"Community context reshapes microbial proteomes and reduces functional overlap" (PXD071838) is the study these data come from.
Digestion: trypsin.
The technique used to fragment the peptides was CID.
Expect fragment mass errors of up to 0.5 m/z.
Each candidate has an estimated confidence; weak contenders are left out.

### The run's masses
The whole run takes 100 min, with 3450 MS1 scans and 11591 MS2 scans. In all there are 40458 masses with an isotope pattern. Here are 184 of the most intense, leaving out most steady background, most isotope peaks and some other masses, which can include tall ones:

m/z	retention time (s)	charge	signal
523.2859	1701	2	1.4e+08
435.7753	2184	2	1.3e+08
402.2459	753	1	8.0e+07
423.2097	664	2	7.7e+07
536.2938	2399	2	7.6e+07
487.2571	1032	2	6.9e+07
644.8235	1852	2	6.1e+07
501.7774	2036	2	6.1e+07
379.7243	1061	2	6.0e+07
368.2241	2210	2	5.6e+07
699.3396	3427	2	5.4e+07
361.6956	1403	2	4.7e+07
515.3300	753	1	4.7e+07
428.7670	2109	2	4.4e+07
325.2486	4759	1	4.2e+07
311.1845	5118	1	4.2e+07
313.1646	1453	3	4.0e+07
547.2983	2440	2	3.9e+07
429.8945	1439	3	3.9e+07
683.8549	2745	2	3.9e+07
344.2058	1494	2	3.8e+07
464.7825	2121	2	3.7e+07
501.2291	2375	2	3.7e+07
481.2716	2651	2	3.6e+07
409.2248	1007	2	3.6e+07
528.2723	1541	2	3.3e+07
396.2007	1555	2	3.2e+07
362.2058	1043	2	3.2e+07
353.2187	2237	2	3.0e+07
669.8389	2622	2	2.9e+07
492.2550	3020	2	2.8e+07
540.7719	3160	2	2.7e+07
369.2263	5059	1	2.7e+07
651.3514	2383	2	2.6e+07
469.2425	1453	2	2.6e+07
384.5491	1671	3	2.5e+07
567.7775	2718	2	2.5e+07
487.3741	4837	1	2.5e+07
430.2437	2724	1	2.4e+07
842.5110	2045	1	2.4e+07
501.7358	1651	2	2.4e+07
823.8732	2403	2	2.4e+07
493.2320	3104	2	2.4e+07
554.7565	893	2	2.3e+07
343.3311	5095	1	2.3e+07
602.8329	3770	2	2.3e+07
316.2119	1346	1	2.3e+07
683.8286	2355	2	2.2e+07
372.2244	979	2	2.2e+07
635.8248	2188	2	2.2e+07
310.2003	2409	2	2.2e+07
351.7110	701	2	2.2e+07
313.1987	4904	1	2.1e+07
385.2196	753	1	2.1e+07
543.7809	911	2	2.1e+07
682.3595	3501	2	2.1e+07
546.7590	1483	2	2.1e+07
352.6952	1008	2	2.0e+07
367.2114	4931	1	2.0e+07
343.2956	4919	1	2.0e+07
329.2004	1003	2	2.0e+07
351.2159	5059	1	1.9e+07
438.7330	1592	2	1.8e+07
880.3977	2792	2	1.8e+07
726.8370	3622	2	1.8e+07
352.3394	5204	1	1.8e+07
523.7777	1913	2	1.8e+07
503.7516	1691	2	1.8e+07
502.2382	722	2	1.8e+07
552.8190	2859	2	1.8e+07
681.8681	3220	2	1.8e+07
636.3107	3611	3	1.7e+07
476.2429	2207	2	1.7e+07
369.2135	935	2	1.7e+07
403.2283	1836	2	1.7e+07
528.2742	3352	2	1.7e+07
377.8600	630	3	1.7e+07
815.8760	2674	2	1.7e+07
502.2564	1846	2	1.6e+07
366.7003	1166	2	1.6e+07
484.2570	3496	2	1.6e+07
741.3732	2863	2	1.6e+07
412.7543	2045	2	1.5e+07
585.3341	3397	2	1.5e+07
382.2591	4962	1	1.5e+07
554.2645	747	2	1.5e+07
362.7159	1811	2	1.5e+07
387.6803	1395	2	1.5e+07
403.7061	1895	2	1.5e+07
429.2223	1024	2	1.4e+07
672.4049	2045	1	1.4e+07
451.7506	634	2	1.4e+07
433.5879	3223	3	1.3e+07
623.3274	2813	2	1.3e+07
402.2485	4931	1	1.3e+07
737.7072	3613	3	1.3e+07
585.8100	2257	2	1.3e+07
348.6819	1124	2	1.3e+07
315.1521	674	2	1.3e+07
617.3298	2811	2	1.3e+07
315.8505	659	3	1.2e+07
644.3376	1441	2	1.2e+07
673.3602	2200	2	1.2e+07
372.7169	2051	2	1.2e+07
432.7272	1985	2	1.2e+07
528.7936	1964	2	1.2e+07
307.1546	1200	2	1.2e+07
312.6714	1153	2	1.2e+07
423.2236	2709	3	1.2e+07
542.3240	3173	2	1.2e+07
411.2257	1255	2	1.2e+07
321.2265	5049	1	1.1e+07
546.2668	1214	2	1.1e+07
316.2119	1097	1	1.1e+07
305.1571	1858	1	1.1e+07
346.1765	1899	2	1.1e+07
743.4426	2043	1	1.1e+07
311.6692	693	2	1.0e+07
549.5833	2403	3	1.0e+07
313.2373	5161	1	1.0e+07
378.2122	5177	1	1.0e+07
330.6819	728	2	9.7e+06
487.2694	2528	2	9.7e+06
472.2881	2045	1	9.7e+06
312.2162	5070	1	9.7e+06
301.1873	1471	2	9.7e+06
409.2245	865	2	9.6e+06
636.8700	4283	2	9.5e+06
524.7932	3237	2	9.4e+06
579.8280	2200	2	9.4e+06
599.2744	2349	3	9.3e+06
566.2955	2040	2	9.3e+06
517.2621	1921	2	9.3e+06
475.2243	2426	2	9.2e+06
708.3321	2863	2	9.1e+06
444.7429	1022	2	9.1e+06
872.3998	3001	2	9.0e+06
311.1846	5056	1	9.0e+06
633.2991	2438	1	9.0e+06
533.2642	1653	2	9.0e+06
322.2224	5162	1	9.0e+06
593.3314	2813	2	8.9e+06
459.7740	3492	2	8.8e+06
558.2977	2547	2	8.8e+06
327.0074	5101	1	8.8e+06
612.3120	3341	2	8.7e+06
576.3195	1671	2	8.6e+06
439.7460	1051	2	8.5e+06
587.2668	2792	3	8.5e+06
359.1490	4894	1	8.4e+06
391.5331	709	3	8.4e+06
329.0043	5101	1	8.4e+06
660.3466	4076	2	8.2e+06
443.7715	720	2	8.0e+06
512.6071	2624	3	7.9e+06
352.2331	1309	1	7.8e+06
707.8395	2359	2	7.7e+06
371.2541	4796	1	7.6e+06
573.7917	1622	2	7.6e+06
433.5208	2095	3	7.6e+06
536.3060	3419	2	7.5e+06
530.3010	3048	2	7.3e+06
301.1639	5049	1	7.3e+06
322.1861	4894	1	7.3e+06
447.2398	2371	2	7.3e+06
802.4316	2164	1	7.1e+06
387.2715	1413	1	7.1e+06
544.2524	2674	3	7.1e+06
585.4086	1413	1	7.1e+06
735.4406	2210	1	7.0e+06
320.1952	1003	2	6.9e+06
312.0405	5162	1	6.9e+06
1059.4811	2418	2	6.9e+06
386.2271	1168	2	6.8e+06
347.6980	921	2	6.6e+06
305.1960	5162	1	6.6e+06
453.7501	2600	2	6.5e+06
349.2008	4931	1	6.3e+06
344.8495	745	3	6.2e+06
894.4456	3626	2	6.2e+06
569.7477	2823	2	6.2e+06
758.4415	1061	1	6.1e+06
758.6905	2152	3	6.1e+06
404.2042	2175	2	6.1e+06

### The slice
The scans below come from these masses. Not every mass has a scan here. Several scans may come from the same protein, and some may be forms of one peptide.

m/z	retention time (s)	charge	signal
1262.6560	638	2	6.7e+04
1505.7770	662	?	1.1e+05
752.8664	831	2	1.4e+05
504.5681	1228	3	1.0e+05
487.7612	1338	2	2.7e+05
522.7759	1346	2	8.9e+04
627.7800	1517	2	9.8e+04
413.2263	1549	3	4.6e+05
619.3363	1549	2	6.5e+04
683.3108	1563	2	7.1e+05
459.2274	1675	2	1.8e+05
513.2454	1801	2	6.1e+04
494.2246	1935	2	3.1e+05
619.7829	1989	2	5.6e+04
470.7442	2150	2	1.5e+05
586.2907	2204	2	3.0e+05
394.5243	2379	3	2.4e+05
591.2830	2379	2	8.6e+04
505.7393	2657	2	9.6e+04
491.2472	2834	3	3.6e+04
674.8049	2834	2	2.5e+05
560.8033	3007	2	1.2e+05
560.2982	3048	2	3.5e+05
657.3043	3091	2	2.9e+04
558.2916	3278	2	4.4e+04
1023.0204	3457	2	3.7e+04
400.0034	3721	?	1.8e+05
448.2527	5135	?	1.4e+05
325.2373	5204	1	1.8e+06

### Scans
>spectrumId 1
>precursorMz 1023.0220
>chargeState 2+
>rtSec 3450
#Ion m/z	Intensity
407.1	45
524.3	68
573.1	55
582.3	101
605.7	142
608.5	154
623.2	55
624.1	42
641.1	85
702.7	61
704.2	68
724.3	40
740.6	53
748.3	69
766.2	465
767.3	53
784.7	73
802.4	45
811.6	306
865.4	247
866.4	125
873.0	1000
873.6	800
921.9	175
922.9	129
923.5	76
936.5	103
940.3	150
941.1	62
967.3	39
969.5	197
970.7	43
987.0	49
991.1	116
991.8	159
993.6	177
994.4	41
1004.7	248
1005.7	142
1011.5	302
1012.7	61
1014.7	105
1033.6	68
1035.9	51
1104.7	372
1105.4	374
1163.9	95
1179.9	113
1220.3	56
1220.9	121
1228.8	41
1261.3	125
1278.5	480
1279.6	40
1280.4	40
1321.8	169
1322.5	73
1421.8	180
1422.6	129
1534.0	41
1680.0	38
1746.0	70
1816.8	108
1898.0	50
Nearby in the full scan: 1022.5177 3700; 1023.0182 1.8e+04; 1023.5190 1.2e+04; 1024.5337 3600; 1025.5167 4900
Sequences that fit:
1. Q(deam)AVPLLTTDAPVVGTGM(ox)ETK (confidence 80%)
Source protein: DNA-directed RNA polymerase subunit beta (rpoB, C7GG93, Roseburia intestinalis), if the peptide is right
Annotated peaks: 524.3 y4+; 623.2 b6+; 724.3 b7+; 873.6 y17++; 923.5 b9-NH3+; 940.3 b9+; 993.6 b10-H2O+; 1011.5 b10+; 1012.7 b10+ 13C; 1105.4 y11+; 1321.8 y13+; 1746.0 y17+; 1898.0 y19-H2O+

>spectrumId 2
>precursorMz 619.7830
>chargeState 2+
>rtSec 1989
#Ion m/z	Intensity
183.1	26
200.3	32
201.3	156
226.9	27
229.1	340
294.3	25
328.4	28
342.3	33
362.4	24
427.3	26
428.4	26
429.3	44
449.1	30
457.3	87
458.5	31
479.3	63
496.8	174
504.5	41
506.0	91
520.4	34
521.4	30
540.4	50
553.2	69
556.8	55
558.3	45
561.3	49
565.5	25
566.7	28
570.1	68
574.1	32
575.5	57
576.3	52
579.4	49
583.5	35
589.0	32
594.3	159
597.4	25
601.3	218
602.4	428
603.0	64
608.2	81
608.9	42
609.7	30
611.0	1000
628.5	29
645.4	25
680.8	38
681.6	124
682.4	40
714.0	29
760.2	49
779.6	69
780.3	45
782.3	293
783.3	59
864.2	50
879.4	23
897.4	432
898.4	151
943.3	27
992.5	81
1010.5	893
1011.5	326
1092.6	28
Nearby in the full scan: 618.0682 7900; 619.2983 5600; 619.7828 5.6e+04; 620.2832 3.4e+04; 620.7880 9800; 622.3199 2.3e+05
Sequences that fit:
1. VELDTSDSNMK (confidence 99%)
Source protein: Threonine--tRNA ligase (thrS, A0A1M6AUL9, Butyrivibrio fibrisolvens)
Annotated peaks: 201.3 a2+; 229.1 b2+; 342.3 b3+; 429.3 a4+; 457.3 b4+; 458.5 b4+ 13C; 479.3 y4+; 496.8 y9-H2O++; 506.0 y9++; 540.4 b5-H2O+; 558.3 b5+; 594.3 y5+; 611.0 parent-H2O++; 645.4 b6+; 782.3 y7+; 783.3 y7+ 13C; 879.4 y8-H2O+; 897.4 y8+; 898.4 y8+ 13C; 992.5 y9-H2O+; 1010.5 y9+; 1011.5 y9+ 13C

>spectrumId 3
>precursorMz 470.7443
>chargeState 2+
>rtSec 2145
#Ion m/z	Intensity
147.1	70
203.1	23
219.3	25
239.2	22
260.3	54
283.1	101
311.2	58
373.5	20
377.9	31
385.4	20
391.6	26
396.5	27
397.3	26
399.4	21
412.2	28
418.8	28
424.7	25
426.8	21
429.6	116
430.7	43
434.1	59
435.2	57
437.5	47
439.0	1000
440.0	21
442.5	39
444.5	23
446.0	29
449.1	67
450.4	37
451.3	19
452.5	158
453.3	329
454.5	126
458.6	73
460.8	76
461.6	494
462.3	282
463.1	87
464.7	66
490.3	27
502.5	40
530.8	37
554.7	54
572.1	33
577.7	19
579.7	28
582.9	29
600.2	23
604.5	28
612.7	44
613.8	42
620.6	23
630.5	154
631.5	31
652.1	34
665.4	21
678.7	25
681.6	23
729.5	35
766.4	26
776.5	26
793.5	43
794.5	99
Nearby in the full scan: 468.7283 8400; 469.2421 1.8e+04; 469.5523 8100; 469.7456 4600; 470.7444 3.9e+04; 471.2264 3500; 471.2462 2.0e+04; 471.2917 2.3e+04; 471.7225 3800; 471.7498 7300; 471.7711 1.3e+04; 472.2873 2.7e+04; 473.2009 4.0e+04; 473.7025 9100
Sequences that fit:
1. M(ox)YQELLK (confidence 99%)
Source protein: Threonine--tRNA ligase (thrS, A0A1M6AUL9, Butyrivibrio fibrisolvens)
Annotated peaks: 260.3 y2+; 283.1 a2+; 311.2 b2+; 373.5 y3+; 461.6 parent-H2O++; 502.5 y4+; 630.5 y5+; 631.5 y5+ 13C; 793.5 y6+; 794.5 b6+

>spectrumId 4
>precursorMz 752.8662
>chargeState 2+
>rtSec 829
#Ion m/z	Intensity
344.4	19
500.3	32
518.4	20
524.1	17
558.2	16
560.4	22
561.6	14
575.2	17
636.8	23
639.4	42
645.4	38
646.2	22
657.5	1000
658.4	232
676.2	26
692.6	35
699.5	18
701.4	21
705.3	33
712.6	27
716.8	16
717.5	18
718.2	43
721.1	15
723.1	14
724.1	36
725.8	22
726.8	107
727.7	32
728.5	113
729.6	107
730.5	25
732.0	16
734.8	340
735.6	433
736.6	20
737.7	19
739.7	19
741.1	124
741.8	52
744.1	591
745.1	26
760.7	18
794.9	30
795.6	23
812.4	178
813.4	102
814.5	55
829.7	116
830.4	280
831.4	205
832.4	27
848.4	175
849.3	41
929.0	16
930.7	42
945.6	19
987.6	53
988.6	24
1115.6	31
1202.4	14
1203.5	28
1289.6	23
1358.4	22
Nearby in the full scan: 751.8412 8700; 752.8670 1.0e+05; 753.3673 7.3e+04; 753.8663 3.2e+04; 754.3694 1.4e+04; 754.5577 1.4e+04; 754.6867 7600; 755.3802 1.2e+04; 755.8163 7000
Sequences that fit:
1. TNSSQGTTAPPTGGTK (confidence 99%)
Source protein: Uncharacterized protein (SAMN02745229_01294, A0A1M5X4Z7, Butyrivibrio fibrisolvens)
Annotated peaks: 500.3 b5-H2O+; 518.4 b5+; 560.4 y6+; 639.4 y7-H2O+; 645.4 y14++; 657.5 y7+; 676.2 b7+; 728.5 y8+; 744.1 parent-H2O++; 812.4 y9-NH3+; 813.4 y9-NH3+ 13C; 829.7 y9+; 830.4 b9-H2O+; 848.4 b9+; 849.3 b9+ 13C; 930.7 y10+; 945.6 b10+; 987.6 y11+; 988.6 y11+ 13C; 1289.6 y14+

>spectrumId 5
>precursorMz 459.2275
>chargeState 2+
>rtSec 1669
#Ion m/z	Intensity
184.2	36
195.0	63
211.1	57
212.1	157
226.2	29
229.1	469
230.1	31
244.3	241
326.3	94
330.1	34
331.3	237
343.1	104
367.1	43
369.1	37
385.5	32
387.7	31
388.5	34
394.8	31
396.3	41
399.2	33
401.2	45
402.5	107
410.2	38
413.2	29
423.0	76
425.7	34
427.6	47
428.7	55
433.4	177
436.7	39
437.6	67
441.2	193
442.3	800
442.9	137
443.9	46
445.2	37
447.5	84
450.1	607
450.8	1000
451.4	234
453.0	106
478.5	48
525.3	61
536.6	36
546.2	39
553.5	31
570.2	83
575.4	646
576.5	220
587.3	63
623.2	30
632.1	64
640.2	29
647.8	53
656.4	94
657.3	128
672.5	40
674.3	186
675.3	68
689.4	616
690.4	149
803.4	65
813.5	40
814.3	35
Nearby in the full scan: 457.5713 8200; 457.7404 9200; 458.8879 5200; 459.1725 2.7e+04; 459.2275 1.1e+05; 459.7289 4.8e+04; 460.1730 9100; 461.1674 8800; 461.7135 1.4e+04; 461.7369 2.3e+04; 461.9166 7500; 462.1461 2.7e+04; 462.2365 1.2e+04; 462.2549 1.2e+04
Sequences that fit:
1. NNNPFSPK (confidence 99%)
Source protein: Uncharacterized protein (SAMN02745229_01294, A0A1M5X4Z7, Butyrivibrio fibrisolvens)
Annotated peaks: 211.1 b2-H2O+; 212.1 b2-NH3+; 226.2 y2-H2O+; 229.1 b2+; 244.3 y2+; 331.3 y3+; 343.1 b3+; 402.5 y7++; 450.1 parent-H2O++; 570.2 b5-NH3+; 575.4 y5+; 576.5 y5+ 13C; 587.3 b5+; 656.4 b6-H2O+; 657.3 b6-NH3+; 672.5 y6-NH3+; 674.3 b6+; 675.3 b6+ 13C; 689.4 y6+; 690.4 y6+ 13C; 803.4 y7+

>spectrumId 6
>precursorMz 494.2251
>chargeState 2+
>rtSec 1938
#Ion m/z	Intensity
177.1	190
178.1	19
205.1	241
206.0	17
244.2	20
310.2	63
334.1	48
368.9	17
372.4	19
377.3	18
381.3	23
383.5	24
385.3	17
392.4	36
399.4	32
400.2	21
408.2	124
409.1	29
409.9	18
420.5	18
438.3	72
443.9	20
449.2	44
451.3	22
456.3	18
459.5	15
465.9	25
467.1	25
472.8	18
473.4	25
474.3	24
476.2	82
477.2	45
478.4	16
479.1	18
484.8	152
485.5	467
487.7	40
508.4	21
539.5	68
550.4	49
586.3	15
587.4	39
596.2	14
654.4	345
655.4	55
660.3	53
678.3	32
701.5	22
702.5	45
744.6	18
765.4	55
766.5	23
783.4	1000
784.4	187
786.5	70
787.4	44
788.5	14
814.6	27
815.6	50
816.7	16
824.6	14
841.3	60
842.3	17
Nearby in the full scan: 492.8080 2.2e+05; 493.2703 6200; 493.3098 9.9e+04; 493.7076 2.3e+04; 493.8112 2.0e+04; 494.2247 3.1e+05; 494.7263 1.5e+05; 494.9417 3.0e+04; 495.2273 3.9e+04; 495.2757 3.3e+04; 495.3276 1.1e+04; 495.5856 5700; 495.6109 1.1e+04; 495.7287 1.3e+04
Sequences that fit:
1. GFEDTGAYK (confidence 99%)
Source protein: Uncharacterized protein (SAMN02745229_01294, A0A1M5X4Z7, Butyrivibrio fibrisolvens)
Annotated peaks: 177.1 a2+; 205.1 b2+; 310.2 y2+; 334.1 b3+; 381.3 y3+; 438.3 y4+; 449.2 b4+; 485.5 parent-H2O++; 550.4 b5+; 654.4 y6+; 655.4 y6+ 13C; 660.3 b7-H2O+; 678.3 b7+; 765.4 y7-H2O+; 783.4 y7+; 784.4 y7+ 13C; 841.3 b8+; 842.3 b8+ 13C

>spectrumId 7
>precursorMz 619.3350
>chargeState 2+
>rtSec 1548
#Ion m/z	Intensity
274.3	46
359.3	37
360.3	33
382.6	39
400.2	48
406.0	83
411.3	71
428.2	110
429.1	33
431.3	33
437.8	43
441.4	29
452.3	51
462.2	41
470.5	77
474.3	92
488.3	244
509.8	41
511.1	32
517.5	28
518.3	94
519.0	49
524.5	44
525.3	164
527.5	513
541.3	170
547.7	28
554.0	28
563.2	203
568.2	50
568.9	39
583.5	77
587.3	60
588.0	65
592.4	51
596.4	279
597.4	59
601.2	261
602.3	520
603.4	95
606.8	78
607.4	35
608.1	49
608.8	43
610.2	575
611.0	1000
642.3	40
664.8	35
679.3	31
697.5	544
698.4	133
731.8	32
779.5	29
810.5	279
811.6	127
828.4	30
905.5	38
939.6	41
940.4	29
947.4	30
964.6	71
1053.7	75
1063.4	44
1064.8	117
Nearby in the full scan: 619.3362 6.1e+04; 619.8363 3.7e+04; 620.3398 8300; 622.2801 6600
Sequences that fit:
1. IANELTANHVR (confidence 99%)
Source protein: Threonine--tRNA ligase (thrS, A0A1M6AUL9, Butyrivibrio fibrisolvens)
Annotated peaks: 274.3 y2+; 400.2 a4+; 406.0 y7++; 428.2 b4+; 429.1 b4+ 13C; 525.3 y4+; 527.5 y9++; 541.3 b5+; 563.2 y10++; 596.4 y5+; 597.4 y5+ 13C; 610.2 parent-H2O++; 697.5 y6+; 698.4 y6+ 13C; 810.5 y7+; 811.6 y7+ 13C; 939.6 y8+; 940.4 y8+ 13C; 964.6 b9+; 1053.7 y9+

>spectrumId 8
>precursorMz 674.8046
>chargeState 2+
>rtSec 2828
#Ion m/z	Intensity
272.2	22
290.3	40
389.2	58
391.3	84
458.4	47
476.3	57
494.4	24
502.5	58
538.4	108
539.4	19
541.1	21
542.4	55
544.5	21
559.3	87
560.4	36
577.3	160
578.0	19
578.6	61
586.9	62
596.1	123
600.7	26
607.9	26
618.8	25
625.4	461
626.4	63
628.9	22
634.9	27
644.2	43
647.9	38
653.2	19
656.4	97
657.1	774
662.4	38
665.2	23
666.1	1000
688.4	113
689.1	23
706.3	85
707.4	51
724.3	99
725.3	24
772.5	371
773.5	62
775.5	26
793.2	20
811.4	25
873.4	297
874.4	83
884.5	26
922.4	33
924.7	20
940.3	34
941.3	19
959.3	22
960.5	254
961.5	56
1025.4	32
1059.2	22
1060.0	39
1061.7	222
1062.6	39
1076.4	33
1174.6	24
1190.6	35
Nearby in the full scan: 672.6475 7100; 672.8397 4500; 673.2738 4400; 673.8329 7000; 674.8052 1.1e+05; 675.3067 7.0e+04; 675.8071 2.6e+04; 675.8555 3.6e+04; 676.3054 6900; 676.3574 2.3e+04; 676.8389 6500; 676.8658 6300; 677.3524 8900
Sequences that fit:
1. SAETSTFSFTDR (confidence 99%)
Source protein: Uncharacterized protein (SAMN02745229_01294, A0A1M5X4Z7, Butyrivibrio fibrisolvens)
Annotated peaks: 272.2 y2-H2O+; 290.3 y2+; 389.2 b4+; 391.3 y3+; 458.4 b5-H2O+; 476.3 b5+; 538.4 y4+; 539.4 y4+ 13C; 559.3 b6-H2O+; 560.4 b6-H2O+ 13C; 577.3 b6+; 596.1 y10++; 625.4 y5+; 626.4 y5+ 13C; 666.1 parent-H2O++; 706.3 b7-H2O+; 707.4 b7-H2O+ 13C; 724.3 b7+; 725.3 b7+ 13C; 772.5 y6+; 773.5 y6+ 13C; 811.4 b8+; 873.4 y7+; 874.4 y7+ 13C; 960.5 y8+; 961.5 y8+ 13C; 1061.7 y9+; 1062.6 y9+ 13C; 1174.6 b11+; 1190.6 y10+

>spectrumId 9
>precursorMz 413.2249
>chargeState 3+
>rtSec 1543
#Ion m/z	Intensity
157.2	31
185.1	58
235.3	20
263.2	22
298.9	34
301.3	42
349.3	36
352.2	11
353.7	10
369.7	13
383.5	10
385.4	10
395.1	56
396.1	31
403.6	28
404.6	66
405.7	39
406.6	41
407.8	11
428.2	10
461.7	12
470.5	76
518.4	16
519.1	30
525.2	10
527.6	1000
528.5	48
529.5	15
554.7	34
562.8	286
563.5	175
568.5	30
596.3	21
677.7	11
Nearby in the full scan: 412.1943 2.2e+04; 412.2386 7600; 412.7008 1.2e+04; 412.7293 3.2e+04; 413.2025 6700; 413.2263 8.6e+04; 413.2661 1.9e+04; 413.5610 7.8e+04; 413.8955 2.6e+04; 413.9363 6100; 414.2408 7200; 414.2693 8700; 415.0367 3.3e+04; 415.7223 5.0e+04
The same neutral mass as scan 7, at another charge and at about the same time. Shared peaks include scan 7's y5+, y9++ and y10++.
Sequences that fit:
1. IANELTANHVR (confidence 99%)
Source protein: Threonine--tRNA ligase (thrS, A0A1M6AUL9, Butyrivibrio fibrisolvens)
Annotated peaks: 185.1 b2+; 349.3 y6++; 470.5 y8++; 527.6 y9++; 562.8 y10++; 596.3 y5+

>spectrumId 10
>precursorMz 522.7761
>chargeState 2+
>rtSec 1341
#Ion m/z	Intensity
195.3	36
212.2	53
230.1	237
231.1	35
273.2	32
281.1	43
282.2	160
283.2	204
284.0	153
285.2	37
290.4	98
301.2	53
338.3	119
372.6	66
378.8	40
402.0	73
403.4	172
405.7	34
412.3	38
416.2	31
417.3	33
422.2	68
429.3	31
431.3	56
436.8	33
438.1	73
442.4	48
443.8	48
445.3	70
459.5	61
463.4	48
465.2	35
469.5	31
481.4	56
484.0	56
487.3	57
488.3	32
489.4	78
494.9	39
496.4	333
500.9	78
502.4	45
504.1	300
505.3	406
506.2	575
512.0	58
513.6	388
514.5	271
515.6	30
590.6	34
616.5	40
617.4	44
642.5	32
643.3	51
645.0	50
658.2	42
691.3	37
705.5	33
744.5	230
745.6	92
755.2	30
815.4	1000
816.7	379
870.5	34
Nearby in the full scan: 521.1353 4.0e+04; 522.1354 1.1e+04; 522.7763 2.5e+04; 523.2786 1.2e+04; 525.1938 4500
Sequences that fit:
1. TQAQNVIDR (confidence 99%)
Source protein: Uncharacterized protein (SAMN02745229_01294, A0A1M5X4Z7, Butyrivibrio fibrisolvens)
Annotated peaks: 212.2 b2-H2O+; 230.1 b2+; 283.2 b3-H2O+; 290.4 y2+; 301.2 b3+; 403.4 y3+; 412.3 b4-NH3+; 429.3 b4+; 502.4 y4+; 513.6 parent-H2O++; 616.5 y5+; 642.5 b6+; 744.5 y6+; 745.6 y6+ 13C; 815.4 y7+; 870.5 b8+

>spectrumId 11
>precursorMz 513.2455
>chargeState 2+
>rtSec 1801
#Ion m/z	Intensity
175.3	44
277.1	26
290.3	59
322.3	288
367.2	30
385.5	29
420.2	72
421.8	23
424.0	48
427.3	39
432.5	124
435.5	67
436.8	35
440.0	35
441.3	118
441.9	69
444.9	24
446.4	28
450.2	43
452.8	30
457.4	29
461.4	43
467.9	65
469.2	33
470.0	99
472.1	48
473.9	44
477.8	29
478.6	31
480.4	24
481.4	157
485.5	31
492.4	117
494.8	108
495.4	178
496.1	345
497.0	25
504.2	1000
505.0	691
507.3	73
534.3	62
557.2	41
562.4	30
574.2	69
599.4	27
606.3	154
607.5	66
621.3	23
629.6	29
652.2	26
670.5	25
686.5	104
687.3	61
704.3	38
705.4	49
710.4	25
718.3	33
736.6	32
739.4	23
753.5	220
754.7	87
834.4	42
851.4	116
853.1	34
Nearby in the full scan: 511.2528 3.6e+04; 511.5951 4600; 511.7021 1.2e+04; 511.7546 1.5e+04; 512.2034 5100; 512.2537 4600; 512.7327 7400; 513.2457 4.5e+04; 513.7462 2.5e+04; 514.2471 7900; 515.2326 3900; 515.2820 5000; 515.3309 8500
Sequences that fit:
1. SGQM(ox)NGLFR (confidence 99%)
Source protein: Threonine--tRNA ligase (thrS, A0A1M6AUL9, Butyrivibrio fibrisolvens)
Annotated peaks: 175.3 y1+; 322.3 y2+; 420.2 b4+; 441.3 y7++; 470.0 y8++; 492.4 y4+; 504.2 parent-H2O++; 534.3 b5+; 574.2 b6-NH3+; 606.3 y5+; 607.5 y5+ 13C; 704.3 b7+; 753.5 y6+; 834.4 b8-NH3+; 851.4 b8+

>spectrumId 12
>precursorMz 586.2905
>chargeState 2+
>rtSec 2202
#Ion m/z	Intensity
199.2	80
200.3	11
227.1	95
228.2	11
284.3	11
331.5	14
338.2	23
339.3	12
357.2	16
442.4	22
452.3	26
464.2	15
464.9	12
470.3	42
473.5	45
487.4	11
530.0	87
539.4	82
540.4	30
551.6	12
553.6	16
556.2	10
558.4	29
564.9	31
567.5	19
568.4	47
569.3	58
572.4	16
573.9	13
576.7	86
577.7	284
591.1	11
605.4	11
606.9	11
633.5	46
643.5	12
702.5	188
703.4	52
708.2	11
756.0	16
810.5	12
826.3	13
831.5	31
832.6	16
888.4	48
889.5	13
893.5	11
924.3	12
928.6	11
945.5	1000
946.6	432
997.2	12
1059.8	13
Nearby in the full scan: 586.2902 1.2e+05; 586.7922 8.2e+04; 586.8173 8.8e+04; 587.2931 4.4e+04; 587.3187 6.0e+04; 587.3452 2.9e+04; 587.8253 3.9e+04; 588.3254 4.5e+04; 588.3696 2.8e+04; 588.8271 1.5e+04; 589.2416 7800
Sequences that fit:
1. IIGGEYSNYR (confidence 99%)
Source protein: Uncharacterized protein (SAMN02745229_01294, A0A1M5X4Z7, Butyrivibrio fibrisolvens)
Annotated peaks: 199.2 a2+; 227.1 b2+; 338.2 y2+; 442.4 a5+; 470.3 b5+; 473.5 y8++; 530.0 y9++; 539.4 y4+; 540.4 y4+ 13C; 633.5 b6+; 702.5 y5+ or b7-H2O+; 831.5 y6+; 832.6 y6+ 13C; 888.4 y7+; 889.5 y7+ 13C; 945.5 y8+; 946.6 y8+ 13C

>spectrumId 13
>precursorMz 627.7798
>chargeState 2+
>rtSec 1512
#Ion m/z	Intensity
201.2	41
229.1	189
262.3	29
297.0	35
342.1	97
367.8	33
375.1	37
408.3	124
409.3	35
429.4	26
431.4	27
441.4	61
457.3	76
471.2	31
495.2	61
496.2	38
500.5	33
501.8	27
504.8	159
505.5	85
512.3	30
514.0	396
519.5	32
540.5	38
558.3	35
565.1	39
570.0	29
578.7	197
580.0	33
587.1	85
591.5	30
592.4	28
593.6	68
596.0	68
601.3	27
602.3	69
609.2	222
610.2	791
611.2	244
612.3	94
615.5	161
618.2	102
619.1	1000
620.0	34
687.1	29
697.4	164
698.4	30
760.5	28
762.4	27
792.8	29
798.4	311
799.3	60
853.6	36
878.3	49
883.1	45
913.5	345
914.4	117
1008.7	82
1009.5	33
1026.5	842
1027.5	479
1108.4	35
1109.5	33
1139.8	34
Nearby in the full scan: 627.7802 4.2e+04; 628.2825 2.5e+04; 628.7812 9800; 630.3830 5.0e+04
Relative to scan 2, the neutral mass is about 15.99 Da heavier. The peaks in common include scan 2's b2+, b3+, b4+ and b5+. Moved by the same mass: scan 2's y4+ to 495.2, y5+ to 610.2, y7+ to 798.4, y8+ to 913.5, y9+ to 1026.5.
Sequences that fit:
1. VELDTSDSNM(ox)K (confidence 99%)
Source protein: Threonine--tRNA ligase (thrS, A0A1M6AUL9, Butyrivibrio fibrisolvens)
Annotated peaks: 201.2 a2+; 229.1 b2+; 342.1 b3+; 408.3 y3+; 409.3 y3+ 13C; 457.3 b4+; 495.2 y4+; 504.8 y9-H2O++; 514.0 y9++; 558.3 b5+; 578.7 y10++; 610.2 y5+; 611.2 y5+ 13C; 619.1 parent-H2O++; 697.4 y6+; 698.4 y6+ 13C; 760.5 b7+; 798.4 y7+; 799.3 y7+ 13C; 913.5 y8+; 914.4 y8+ 13C; 1026.5 y9+; 1027.5 y9+ 13C; 1108.4 b10+

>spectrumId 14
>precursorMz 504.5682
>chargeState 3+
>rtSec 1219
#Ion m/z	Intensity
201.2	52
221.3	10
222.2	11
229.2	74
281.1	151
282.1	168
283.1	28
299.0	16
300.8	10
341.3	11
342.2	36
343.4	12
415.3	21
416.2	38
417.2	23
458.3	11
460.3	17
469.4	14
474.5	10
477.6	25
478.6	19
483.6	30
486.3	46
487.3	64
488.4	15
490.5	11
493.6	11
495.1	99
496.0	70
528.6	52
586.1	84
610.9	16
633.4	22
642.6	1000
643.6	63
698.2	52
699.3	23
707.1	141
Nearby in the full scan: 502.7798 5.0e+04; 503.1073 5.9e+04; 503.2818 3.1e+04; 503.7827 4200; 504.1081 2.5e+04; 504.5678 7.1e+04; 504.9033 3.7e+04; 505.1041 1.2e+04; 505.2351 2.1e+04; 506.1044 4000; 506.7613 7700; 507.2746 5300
Against scan 13, this peptide measures about 257.14 Da heavier. Recurring here: that scan's b3+. Moved by the same mass, divided by the ion's charge: that scan's y9++ to 642.6 (y11++ here), y10++ to 707.1 (y12++ here).
Sequences that fit:
1. VELDTSDSNM(ox)KEK (confidence 90%)
Source protein: Threonine--tRNA ligase (thrS, A0A1M6AUL9, Butyrivibrio fibrisolvens)
Annotated peaks: 201.2 a2+; 342.2 b3+; 415.3 b8-H2O++; 586.1 y10++; 642.6 y11++; 707.1 y12++

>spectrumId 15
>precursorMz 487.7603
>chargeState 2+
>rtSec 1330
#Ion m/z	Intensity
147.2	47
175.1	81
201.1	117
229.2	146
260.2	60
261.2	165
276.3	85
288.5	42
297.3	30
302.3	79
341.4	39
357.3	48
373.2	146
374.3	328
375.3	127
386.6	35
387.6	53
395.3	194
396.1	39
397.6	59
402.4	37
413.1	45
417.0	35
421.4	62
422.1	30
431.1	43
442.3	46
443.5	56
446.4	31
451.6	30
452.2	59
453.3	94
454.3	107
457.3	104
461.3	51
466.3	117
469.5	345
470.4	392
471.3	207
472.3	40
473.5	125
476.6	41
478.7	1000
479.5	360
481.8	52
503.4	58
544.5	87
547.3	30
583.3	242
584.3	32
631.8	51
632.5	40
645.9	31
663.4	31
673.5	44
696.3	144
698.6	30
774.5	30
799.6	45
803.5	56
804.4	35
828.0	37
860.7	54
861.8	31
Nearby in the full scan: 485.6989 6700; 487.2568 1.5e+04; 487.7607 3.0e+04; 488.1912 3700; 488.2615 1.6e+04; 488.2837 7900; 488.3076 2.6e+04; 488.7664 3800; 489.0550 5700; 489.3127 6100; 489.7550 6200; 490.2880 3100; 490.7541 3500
Sequences that fit:
1. EATEAVINK (confidence 90%)
Source protein: Uncharacterized protein (SAMN02745229_01294, A0A1M5X4Z7, Butyrivibrio fibrisolvens)
Annotated peaks: 147.2 y1+; 201.1 b2+; 261.2 y2+; 302.3 b3+; 357.3 y3-NH3+; 374.3 y3+; 473.5 y4+; 478.7 parent-H2O++; 544.5 y5+; 583.3 b6-H2O+; 584.3 b6-H2O+ 13C; 673.5 y6+; 774.5 y7+

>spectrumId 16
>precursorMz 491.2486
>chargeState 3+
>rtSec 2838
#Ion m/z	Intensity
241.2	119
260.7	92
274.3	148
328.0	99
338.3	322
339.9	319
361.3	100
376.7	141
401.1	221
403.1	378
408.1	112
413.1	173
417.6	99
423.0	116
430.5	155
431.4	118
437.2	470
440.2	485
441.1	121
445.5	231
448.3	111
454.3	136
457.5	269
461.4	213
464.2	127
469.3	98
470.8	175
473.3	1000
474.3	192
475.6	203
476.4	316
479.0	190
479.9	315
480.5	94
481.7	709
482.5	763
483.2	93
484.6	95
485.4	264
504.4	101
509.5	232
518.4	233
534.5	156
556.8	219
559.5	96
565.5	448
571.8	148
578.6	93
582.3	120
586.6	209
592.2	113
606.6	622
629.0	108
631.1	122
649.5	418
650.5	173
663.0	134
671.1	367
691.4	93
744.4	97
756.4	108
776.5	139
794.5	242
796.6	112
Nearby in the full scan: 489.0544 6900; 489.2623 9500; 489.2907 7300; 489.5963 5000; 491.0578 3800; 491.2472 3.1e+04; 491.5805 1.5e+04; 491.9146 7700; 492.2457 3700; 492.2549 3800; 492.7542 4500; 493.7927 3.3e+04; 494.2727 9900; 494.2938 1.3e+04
Sequences that fit:
1. MEKEEFLQVYR (confidence 98%)
Source protein: Threonine--tRNA ligase (thrS, A0A1M6AUL9, Butyrivibrio fibrisolvens)
Annotated peaks: 338.3 y2+; 339.9 y5++; 361.3 a3+; 437.2 y3+; 454.3 b7++; 518.4 b4+ or b8++; 565.5 y4+; 606.6 y9++; 649.5 b10++; 671.1 y10++; 794.5 b6+

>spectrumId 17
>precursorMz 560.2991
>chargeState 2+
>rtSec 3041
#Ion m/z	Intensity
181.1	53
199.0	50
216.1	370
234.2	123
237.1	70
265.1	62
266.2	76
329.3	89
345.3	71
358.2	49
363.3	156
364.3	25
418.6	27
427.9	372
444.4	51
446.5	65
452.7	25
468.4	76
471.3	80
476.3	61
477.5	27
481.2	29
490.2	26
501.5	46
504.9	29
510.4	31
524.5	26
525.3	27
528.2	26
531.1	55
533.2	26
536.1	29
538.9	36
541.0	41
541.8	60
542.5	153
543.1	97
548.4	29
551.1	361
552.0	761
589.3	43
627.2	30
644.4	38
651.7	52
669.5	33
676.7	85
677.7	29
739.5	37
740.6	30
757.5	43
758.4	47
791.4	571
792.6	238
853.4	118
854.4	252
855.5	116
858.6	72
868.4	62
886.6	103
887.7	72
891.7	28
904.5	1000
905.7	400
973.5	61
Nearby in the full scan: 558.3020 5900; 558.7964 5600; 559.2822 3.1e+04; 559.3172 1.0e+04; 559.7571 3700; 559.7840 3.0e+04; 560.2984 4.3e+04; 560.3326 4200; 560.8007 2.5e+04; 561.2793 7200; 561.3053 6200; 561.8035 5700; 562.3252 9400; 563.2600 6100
Sequences that fit:
1. SQIDSILESK (confidence 99%)
Source protein: Uncharacterized protein (SAMN02745229_01294, A0A1M5X4Z7, Butyrivibrio fibrisolvens)
Annotated peaks: 199.0 b2-NH3+; 216.1 b2+; 234.2 y2+; 329.3 b3+; 345.3 y3-H2O+; 363.3 y3+; 364.3 y3+ 13C; 444.4 b4+; 476.3 y4+; 551.1 parent-H2O++; 589.3 y5+; 644.4 b6+; 676.7 y6+; 677.7 y6+ 13C; 739.5 b7-H2O+; 757.5 b7+; 791.4 y7+; 792.6 y7+ 13C; 886.6 b8+; 904.5 y8+; 905.7 y8+ 13C; 973.5 b9+

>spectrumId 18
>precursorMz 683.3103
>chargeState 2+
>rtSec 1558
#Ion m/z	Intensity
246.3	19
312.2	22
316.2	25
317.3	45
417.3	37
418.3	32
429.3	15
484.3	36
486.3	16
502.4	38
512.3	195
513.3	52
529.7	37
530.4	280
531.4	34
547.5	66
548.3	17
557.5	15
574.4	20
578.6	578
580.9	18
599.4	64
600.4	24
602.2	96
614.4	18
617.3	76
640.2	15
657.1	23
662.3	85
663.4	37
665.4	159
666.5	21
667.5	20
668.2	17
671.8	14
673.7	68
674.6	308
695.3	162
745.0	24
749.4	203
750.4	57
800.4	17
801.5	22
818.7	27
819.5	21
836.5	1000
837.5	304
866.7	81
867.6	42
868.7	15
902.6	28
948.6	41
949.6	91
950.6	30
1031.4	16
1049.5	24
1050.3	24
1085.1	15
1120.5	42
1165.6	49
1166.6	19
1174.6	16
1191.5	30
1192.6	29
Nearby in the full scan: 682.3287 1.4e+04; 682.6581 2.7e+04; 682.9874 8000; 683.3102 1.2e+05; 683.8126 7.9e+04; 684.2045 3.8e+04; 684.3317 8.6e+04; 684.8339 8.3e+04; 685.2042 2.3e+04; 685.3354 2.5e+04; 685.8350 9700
Sequences that fit:
1. AEDTISSDETAAR (confidence 99%)
Source protein: Threonine--tRNA ligase (thrS, A0A1M6AUL9, Butyrivibrio fibrisolvens)
Annotated peaks: 316.2 b3+; 317.3 y3+; 417.3 b4+; 502.4 a5+; 512.3 b5-H2O+; 513.3 b5-H2O+ 13C; 530.4 b5+; 531.4 b5+ 13C; 547.5 y5+; 548.3 y5+ 13C; 599.4 b6-H2O+; 600.4 b6-H2O+ 13C; 617.3 b6+; 662.3 y6+; 663.4 y6+ 13C; 674.6 parent-H2O++; 749.4 y7+; 750.4 y7+ 13C; 801.5 b8-H2O+; 836.5 y8+; 837.5 y8+ 13C; 948.6 b9+; 949.6 y9+; 950.6 y9+ 13C; 1049.5 b10+; 1120.5 b11+; 1165.6 y11+; 1166.6 y11+ 13C; 1191.5 b12+

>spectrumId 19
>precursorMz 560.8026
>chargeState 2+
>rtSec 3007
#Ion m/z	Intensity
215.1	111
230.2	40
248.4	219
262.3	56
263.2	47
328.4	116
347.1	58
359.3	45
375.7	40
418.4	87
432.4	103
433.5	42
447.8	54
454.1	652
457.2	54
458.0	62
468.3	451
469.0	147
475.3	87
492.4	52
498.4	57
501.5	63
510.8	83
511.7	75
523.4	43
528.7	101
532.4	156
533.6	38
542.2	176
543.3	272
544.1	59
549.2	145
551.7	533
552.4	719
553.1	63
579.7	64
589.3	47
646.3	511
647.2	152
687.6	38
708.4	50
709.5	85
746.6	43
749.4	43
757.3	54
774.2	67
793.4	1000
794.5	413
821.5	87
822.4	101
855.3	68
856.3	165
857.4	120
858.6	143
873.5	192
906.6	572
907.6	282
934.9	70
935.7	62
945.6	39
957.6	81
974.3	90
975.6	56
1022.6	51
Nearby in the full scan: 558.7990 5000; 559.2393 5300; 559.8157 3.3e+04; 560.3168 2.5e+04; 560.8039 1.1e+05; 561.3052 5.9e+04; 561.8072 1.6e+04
Sequences that fit:
1. VDIFNNAVTK (confidence 99%)
Source protein: Uncharacterized protein (SAMN02745229_01294, A0A1M5X4Z7, Butyrivibrio fibrisolvens)
Annotated peaks: 215.1 b2+; 230.2 y2-H2O+; 248.4 y2+; 328.4 b3+; 418.4 y4+; 454.1 y8++; 475.3 b4+; 532.4 y5+; 533.6 y5+ 13C; 551.7 parent-H2O++; 589.3 b5+; 646.3 y6+; 647.2 y6+ 13C; 757.3 b7-NH3+; 793.4 y7+; 794.5 y7+ 13C; 873.5 b8+; 906.6 y8+; 907.6 y8+ 13C; 957.6 b9-NH3+; 974.3 b9+

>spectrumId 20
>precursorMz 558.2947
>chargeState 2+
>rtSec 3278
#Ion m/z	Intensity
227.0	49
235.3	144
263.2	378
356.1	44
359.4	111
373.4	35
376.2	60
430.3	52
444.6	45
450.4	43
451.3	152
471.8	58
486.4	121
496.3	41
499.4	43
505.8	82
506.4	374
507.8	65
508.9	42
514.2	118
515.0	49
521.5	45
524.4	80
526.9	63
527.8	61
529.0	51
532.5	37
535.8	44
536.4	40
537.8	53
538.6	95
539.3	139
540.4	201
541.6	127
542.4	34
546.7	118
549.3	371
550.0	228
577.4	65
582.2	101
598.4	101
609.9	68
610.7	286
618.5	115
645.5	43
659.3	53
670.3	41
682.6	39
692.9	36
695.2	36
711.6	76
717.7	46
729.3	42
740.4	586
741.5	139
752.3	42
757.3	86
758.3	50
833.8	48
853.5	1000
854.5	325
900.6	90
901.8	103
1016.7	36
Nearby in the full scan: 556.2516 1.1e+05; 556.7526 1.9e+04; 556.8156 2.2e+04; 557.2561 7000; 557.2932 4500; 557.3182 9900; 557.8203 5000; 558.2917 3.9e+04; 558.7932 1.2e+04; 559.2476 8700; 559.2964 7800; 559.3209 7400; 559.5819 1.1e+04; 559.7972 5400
Sequences that fit:
1. VYIYAFPDK (confidence 99%)
Source protein: Threonine--tRNA ligase (thrS, A0A1M6AUL9, Butyrivibrio fibrisolvens)
Annotated peaks: 235.3 a2+; 263.2 b2+; 359.4 y3+; 376.2 b3+; 506.4 y4+; 539.3 b4+; 549.3 parent-H2O++; 577.4 y5+; 740.4 y6+; 741.5 y6+ 13C; 853.5 y7+; 1016.7 y8+

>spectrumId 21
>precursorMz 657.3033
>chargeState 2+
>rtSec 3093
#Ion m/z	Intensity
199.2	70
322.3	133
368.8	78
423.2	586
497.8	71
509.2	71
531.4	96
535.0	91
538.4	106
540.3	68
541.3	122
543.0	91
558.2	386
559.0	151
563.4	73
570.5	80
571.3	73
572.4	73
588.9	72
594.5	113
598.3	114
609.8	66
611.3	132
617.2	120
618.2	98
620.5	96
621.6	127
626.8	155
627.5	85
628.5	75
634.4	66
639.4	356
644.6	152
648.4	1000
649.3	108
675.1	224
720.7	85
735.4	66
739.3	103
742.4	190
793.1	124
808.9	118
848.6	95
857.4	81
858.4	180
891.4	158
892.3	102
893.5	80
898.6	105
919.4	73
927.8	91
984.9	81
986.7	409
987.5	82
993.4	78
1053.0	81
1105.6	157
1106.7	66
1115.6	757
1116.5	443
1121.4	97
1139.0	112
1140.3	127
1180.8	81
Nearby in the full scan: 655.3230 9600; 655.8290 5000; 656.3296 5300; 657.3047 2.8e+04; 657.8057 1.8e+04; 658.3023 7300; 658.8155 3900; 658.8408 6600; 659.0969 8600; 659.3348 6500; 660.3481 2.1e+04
Sequences that fit:
1. VVEEDDGFTFR (confidence 99%)
Source protein: Beta-glucosidase (SAMN02745229_02965, A0A1M6AHR0, Butyrivibrio fibrisolvens)
Annotated peaks: 199.2 b2+; 322.3 y2+; 423.2 y3+; 558.2 y9++; 570.5 y4+; 627.5 y5+; 648.4 parent-H2O++; 742.4 y6+; 857.4 y7+; 891.4 b8+; 892.3 b8+ 13C; 986.7 y8+; 987.5 y8+ 13C; 1115.6 y9+; 1116.5 y9+ 13C; 1121.4 b10-H2O+

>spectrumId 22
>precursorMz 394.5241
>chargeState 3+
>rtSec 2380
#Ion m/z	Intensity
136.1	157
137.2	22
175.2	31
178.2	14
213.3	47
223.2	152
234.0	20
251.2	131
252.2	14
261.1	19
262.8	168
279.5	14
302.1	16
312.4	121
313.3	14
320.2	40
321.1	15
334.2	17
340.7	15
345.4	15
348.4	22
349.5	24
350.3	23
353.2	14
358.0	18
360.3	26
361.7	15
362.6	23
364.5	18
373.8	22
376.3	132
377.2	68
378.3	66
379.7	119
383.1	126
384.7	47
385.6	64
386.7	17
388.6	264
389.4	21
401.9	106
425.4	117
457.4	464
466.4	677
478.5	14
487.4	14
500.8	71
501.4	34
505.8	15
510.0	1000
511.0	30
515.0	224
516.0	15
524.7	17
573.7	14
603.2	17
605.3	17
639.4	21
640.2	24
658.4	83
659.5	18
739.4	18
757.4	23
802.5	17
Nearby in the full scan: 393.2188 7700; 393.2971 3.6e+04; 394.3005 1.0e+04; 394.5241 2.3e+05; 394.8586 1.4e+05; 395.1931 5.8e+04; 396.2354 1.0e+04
Sequences that fit:
1. YSEYDVLHR (confidence 99%)
Source protein: Threonine--tRNA ligase (thrS, A0A1M6AUL9, Butyrivibrio fibrisolvens)
Annotated peaks: 136.1 Imm-Y; 175.2 y1+; 213.3 y3++; 223.2 a2+; 251.2 b2+; 262.8 y4++; 312.4 y2+; 320.2 y5++; 401.9 y6++; 425.4 y3+; 457.4 y7-H2O++; 466.4 y7++; 510.0 y8++; 639.4 y5+; 658.4 b5+; 659.5 b5+ 13C; 757.4 b6+

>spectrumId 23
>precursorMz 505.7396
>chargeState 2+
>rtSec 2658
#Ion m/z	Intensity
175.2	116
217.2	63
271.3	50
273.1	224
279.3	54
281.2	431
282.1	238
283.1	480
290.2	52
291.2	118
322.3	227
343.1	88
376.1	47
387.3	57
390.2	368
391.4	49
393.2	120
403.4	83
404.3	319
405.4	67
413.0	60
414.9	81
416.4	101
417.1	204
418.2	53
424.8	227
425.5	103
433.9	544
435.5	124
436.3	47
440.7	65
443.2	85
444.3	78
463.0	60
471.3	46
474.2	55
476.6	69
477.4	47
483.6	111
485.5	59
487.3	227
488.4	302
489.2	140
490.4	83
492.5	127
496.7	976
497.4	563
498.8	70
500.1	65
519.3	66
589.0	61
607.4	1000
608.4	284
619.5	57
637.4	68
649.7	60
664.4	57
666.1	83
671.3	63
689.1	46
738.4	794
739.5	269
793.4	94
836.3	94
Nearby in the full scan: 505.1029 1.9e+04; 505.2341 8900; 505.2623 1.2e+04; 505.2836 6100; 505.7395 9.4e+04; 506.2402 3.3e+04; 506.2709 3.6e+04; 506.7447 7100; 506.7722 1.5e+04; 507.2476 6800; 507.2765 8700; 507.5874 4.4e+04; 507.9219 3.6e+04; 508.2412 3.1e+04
Against scan 11, the neutral mass is about 15.01 Da lighter. Shared peaks include that scan's y1+, y2+ and y4+. Moved by the same mass, divided by the ion's charge: scan 11's b5+ to 519.3, b8+ to 836.3, y6+ to 738.4, y7++ to 433.9.
Sequences that fit:
1. SGQMN(deam)GLFR (confidence 99%)
Source protein: Threonine--tRNA ligase (thrS, A0A1M6AUL9, Butyrivibrio fibrisolvens)
Annotated peaks: 175.2 y1+; 273.1 b3+; 322.3 y2+; 387.3 b4-NH3+; 404.3 b4+; 405.4 b4+ 13C; 433.9 y7++; 435.5 y3+; 436.3 y3+ 13C; 492.5 y4+; 496.7 parent-H2O++; 519.3 b5+; 607.4 y5+; 608.4 y5+ 13C; 671.3 b7-H2O+; 738.4 y6+; 739.5 y6+ 13C; 836.3 b8+

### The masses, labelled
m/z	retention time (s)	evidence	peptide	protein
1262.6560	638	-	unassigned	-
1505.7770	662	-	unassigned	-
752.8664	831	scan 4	TNSSQGTTAPPTGGTK	Uncharacterized protein (A0A1M5X4Z7)
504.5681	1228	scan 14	VELDTSDSNM(ox)KEK	thrS
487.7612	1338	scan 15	EATEAVINK	Uncharacterized protein (A0A1M5X4Z7)
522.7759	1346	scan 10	TQAQNVIDR	Uncharacterized protein (A0A1M5X4Z7)
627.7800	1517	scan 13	VELDTSDSNM(ox)K	thrS
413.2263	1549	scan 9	IANELTANHVR	thrS
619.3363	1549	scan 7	IANELTANHVR	thrS
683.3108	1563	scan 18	AEDTISSDETAAR	thrS
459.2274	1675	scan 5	NNNPFSPK	Uncharacterized protein (A0A1M5X4Z7)
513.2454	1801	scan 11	SGQM(ox)NGLFR	thrS
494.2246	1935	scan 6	GFEDTGAYK	Uncharacterized protein (A0A1M5X4Z7)
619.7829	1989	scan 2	VELDTSDSNMK	thrS
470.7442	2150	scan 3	M(ox)YQELLK	thrS
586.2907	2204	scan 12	IIGGEYSNYR	Uncharacterized protein (A0A1M5X4Z7)
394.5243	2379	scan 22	YSEYDVLHR	thrS
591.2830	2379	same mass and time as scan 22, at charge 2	YSEYDVLHR	thrS
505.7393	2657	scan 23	SGQMN(deam)GLFR	thrS
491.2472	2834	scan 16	MEKEEFLQVYR	thrS
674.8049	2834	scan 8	SAETSTFSFTDR	Uncharacterized protein (A0A1M5X4Z7)
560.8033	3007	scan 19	VDIFNNAVTK	Uncharacterized protein (A0A1M5X4Z7)
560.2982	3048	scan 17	SQIDSILESK	Uncharacterized protein (A0A1M5X4Z7)
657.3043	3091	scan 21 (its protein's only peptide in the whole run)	VVEEDDGFTFR	Beta-glucosidase (A0A1M6AHR0) (rests on one peptide)
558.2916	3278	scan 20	VYIYAFPDK	thrS
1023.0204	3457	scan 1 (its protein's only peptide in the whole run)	Q(deam)AVPLLTTDAPVVGTGM(ox)ETK (uncertain)	rpoB, if the peptide is right (rests on one peptide)
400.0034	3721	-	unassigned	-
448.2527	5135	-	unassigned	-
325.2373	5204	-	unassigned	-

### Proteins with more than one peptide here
- Scans 2, 3, 7, 9, 11, 13, 14, 16, 18, 20, 22 and 23: 9 peptides of Threonine--tRNA ligase (thrS, A0A1M6AUL9, Butyrivibrio fibrisolvens). These scans cover residues 1-11, 159-167, 214-220, 270-282, 319-327, 331-339 and 523-546 of its 612 residues.
- Scans 4, 5, 6, 8, 10, 12, 15, 17 and 19: 9 peptides of Uncharacterized protein (SAMN02745229_01294, A0A1M5X4Z7, Butyrivibrio fibrisolvens). These scans cover residues 23-31, 173-191, 305-314, 338-345, 350-365, 504-513, 575-586 and 641-649 of its 920 residues.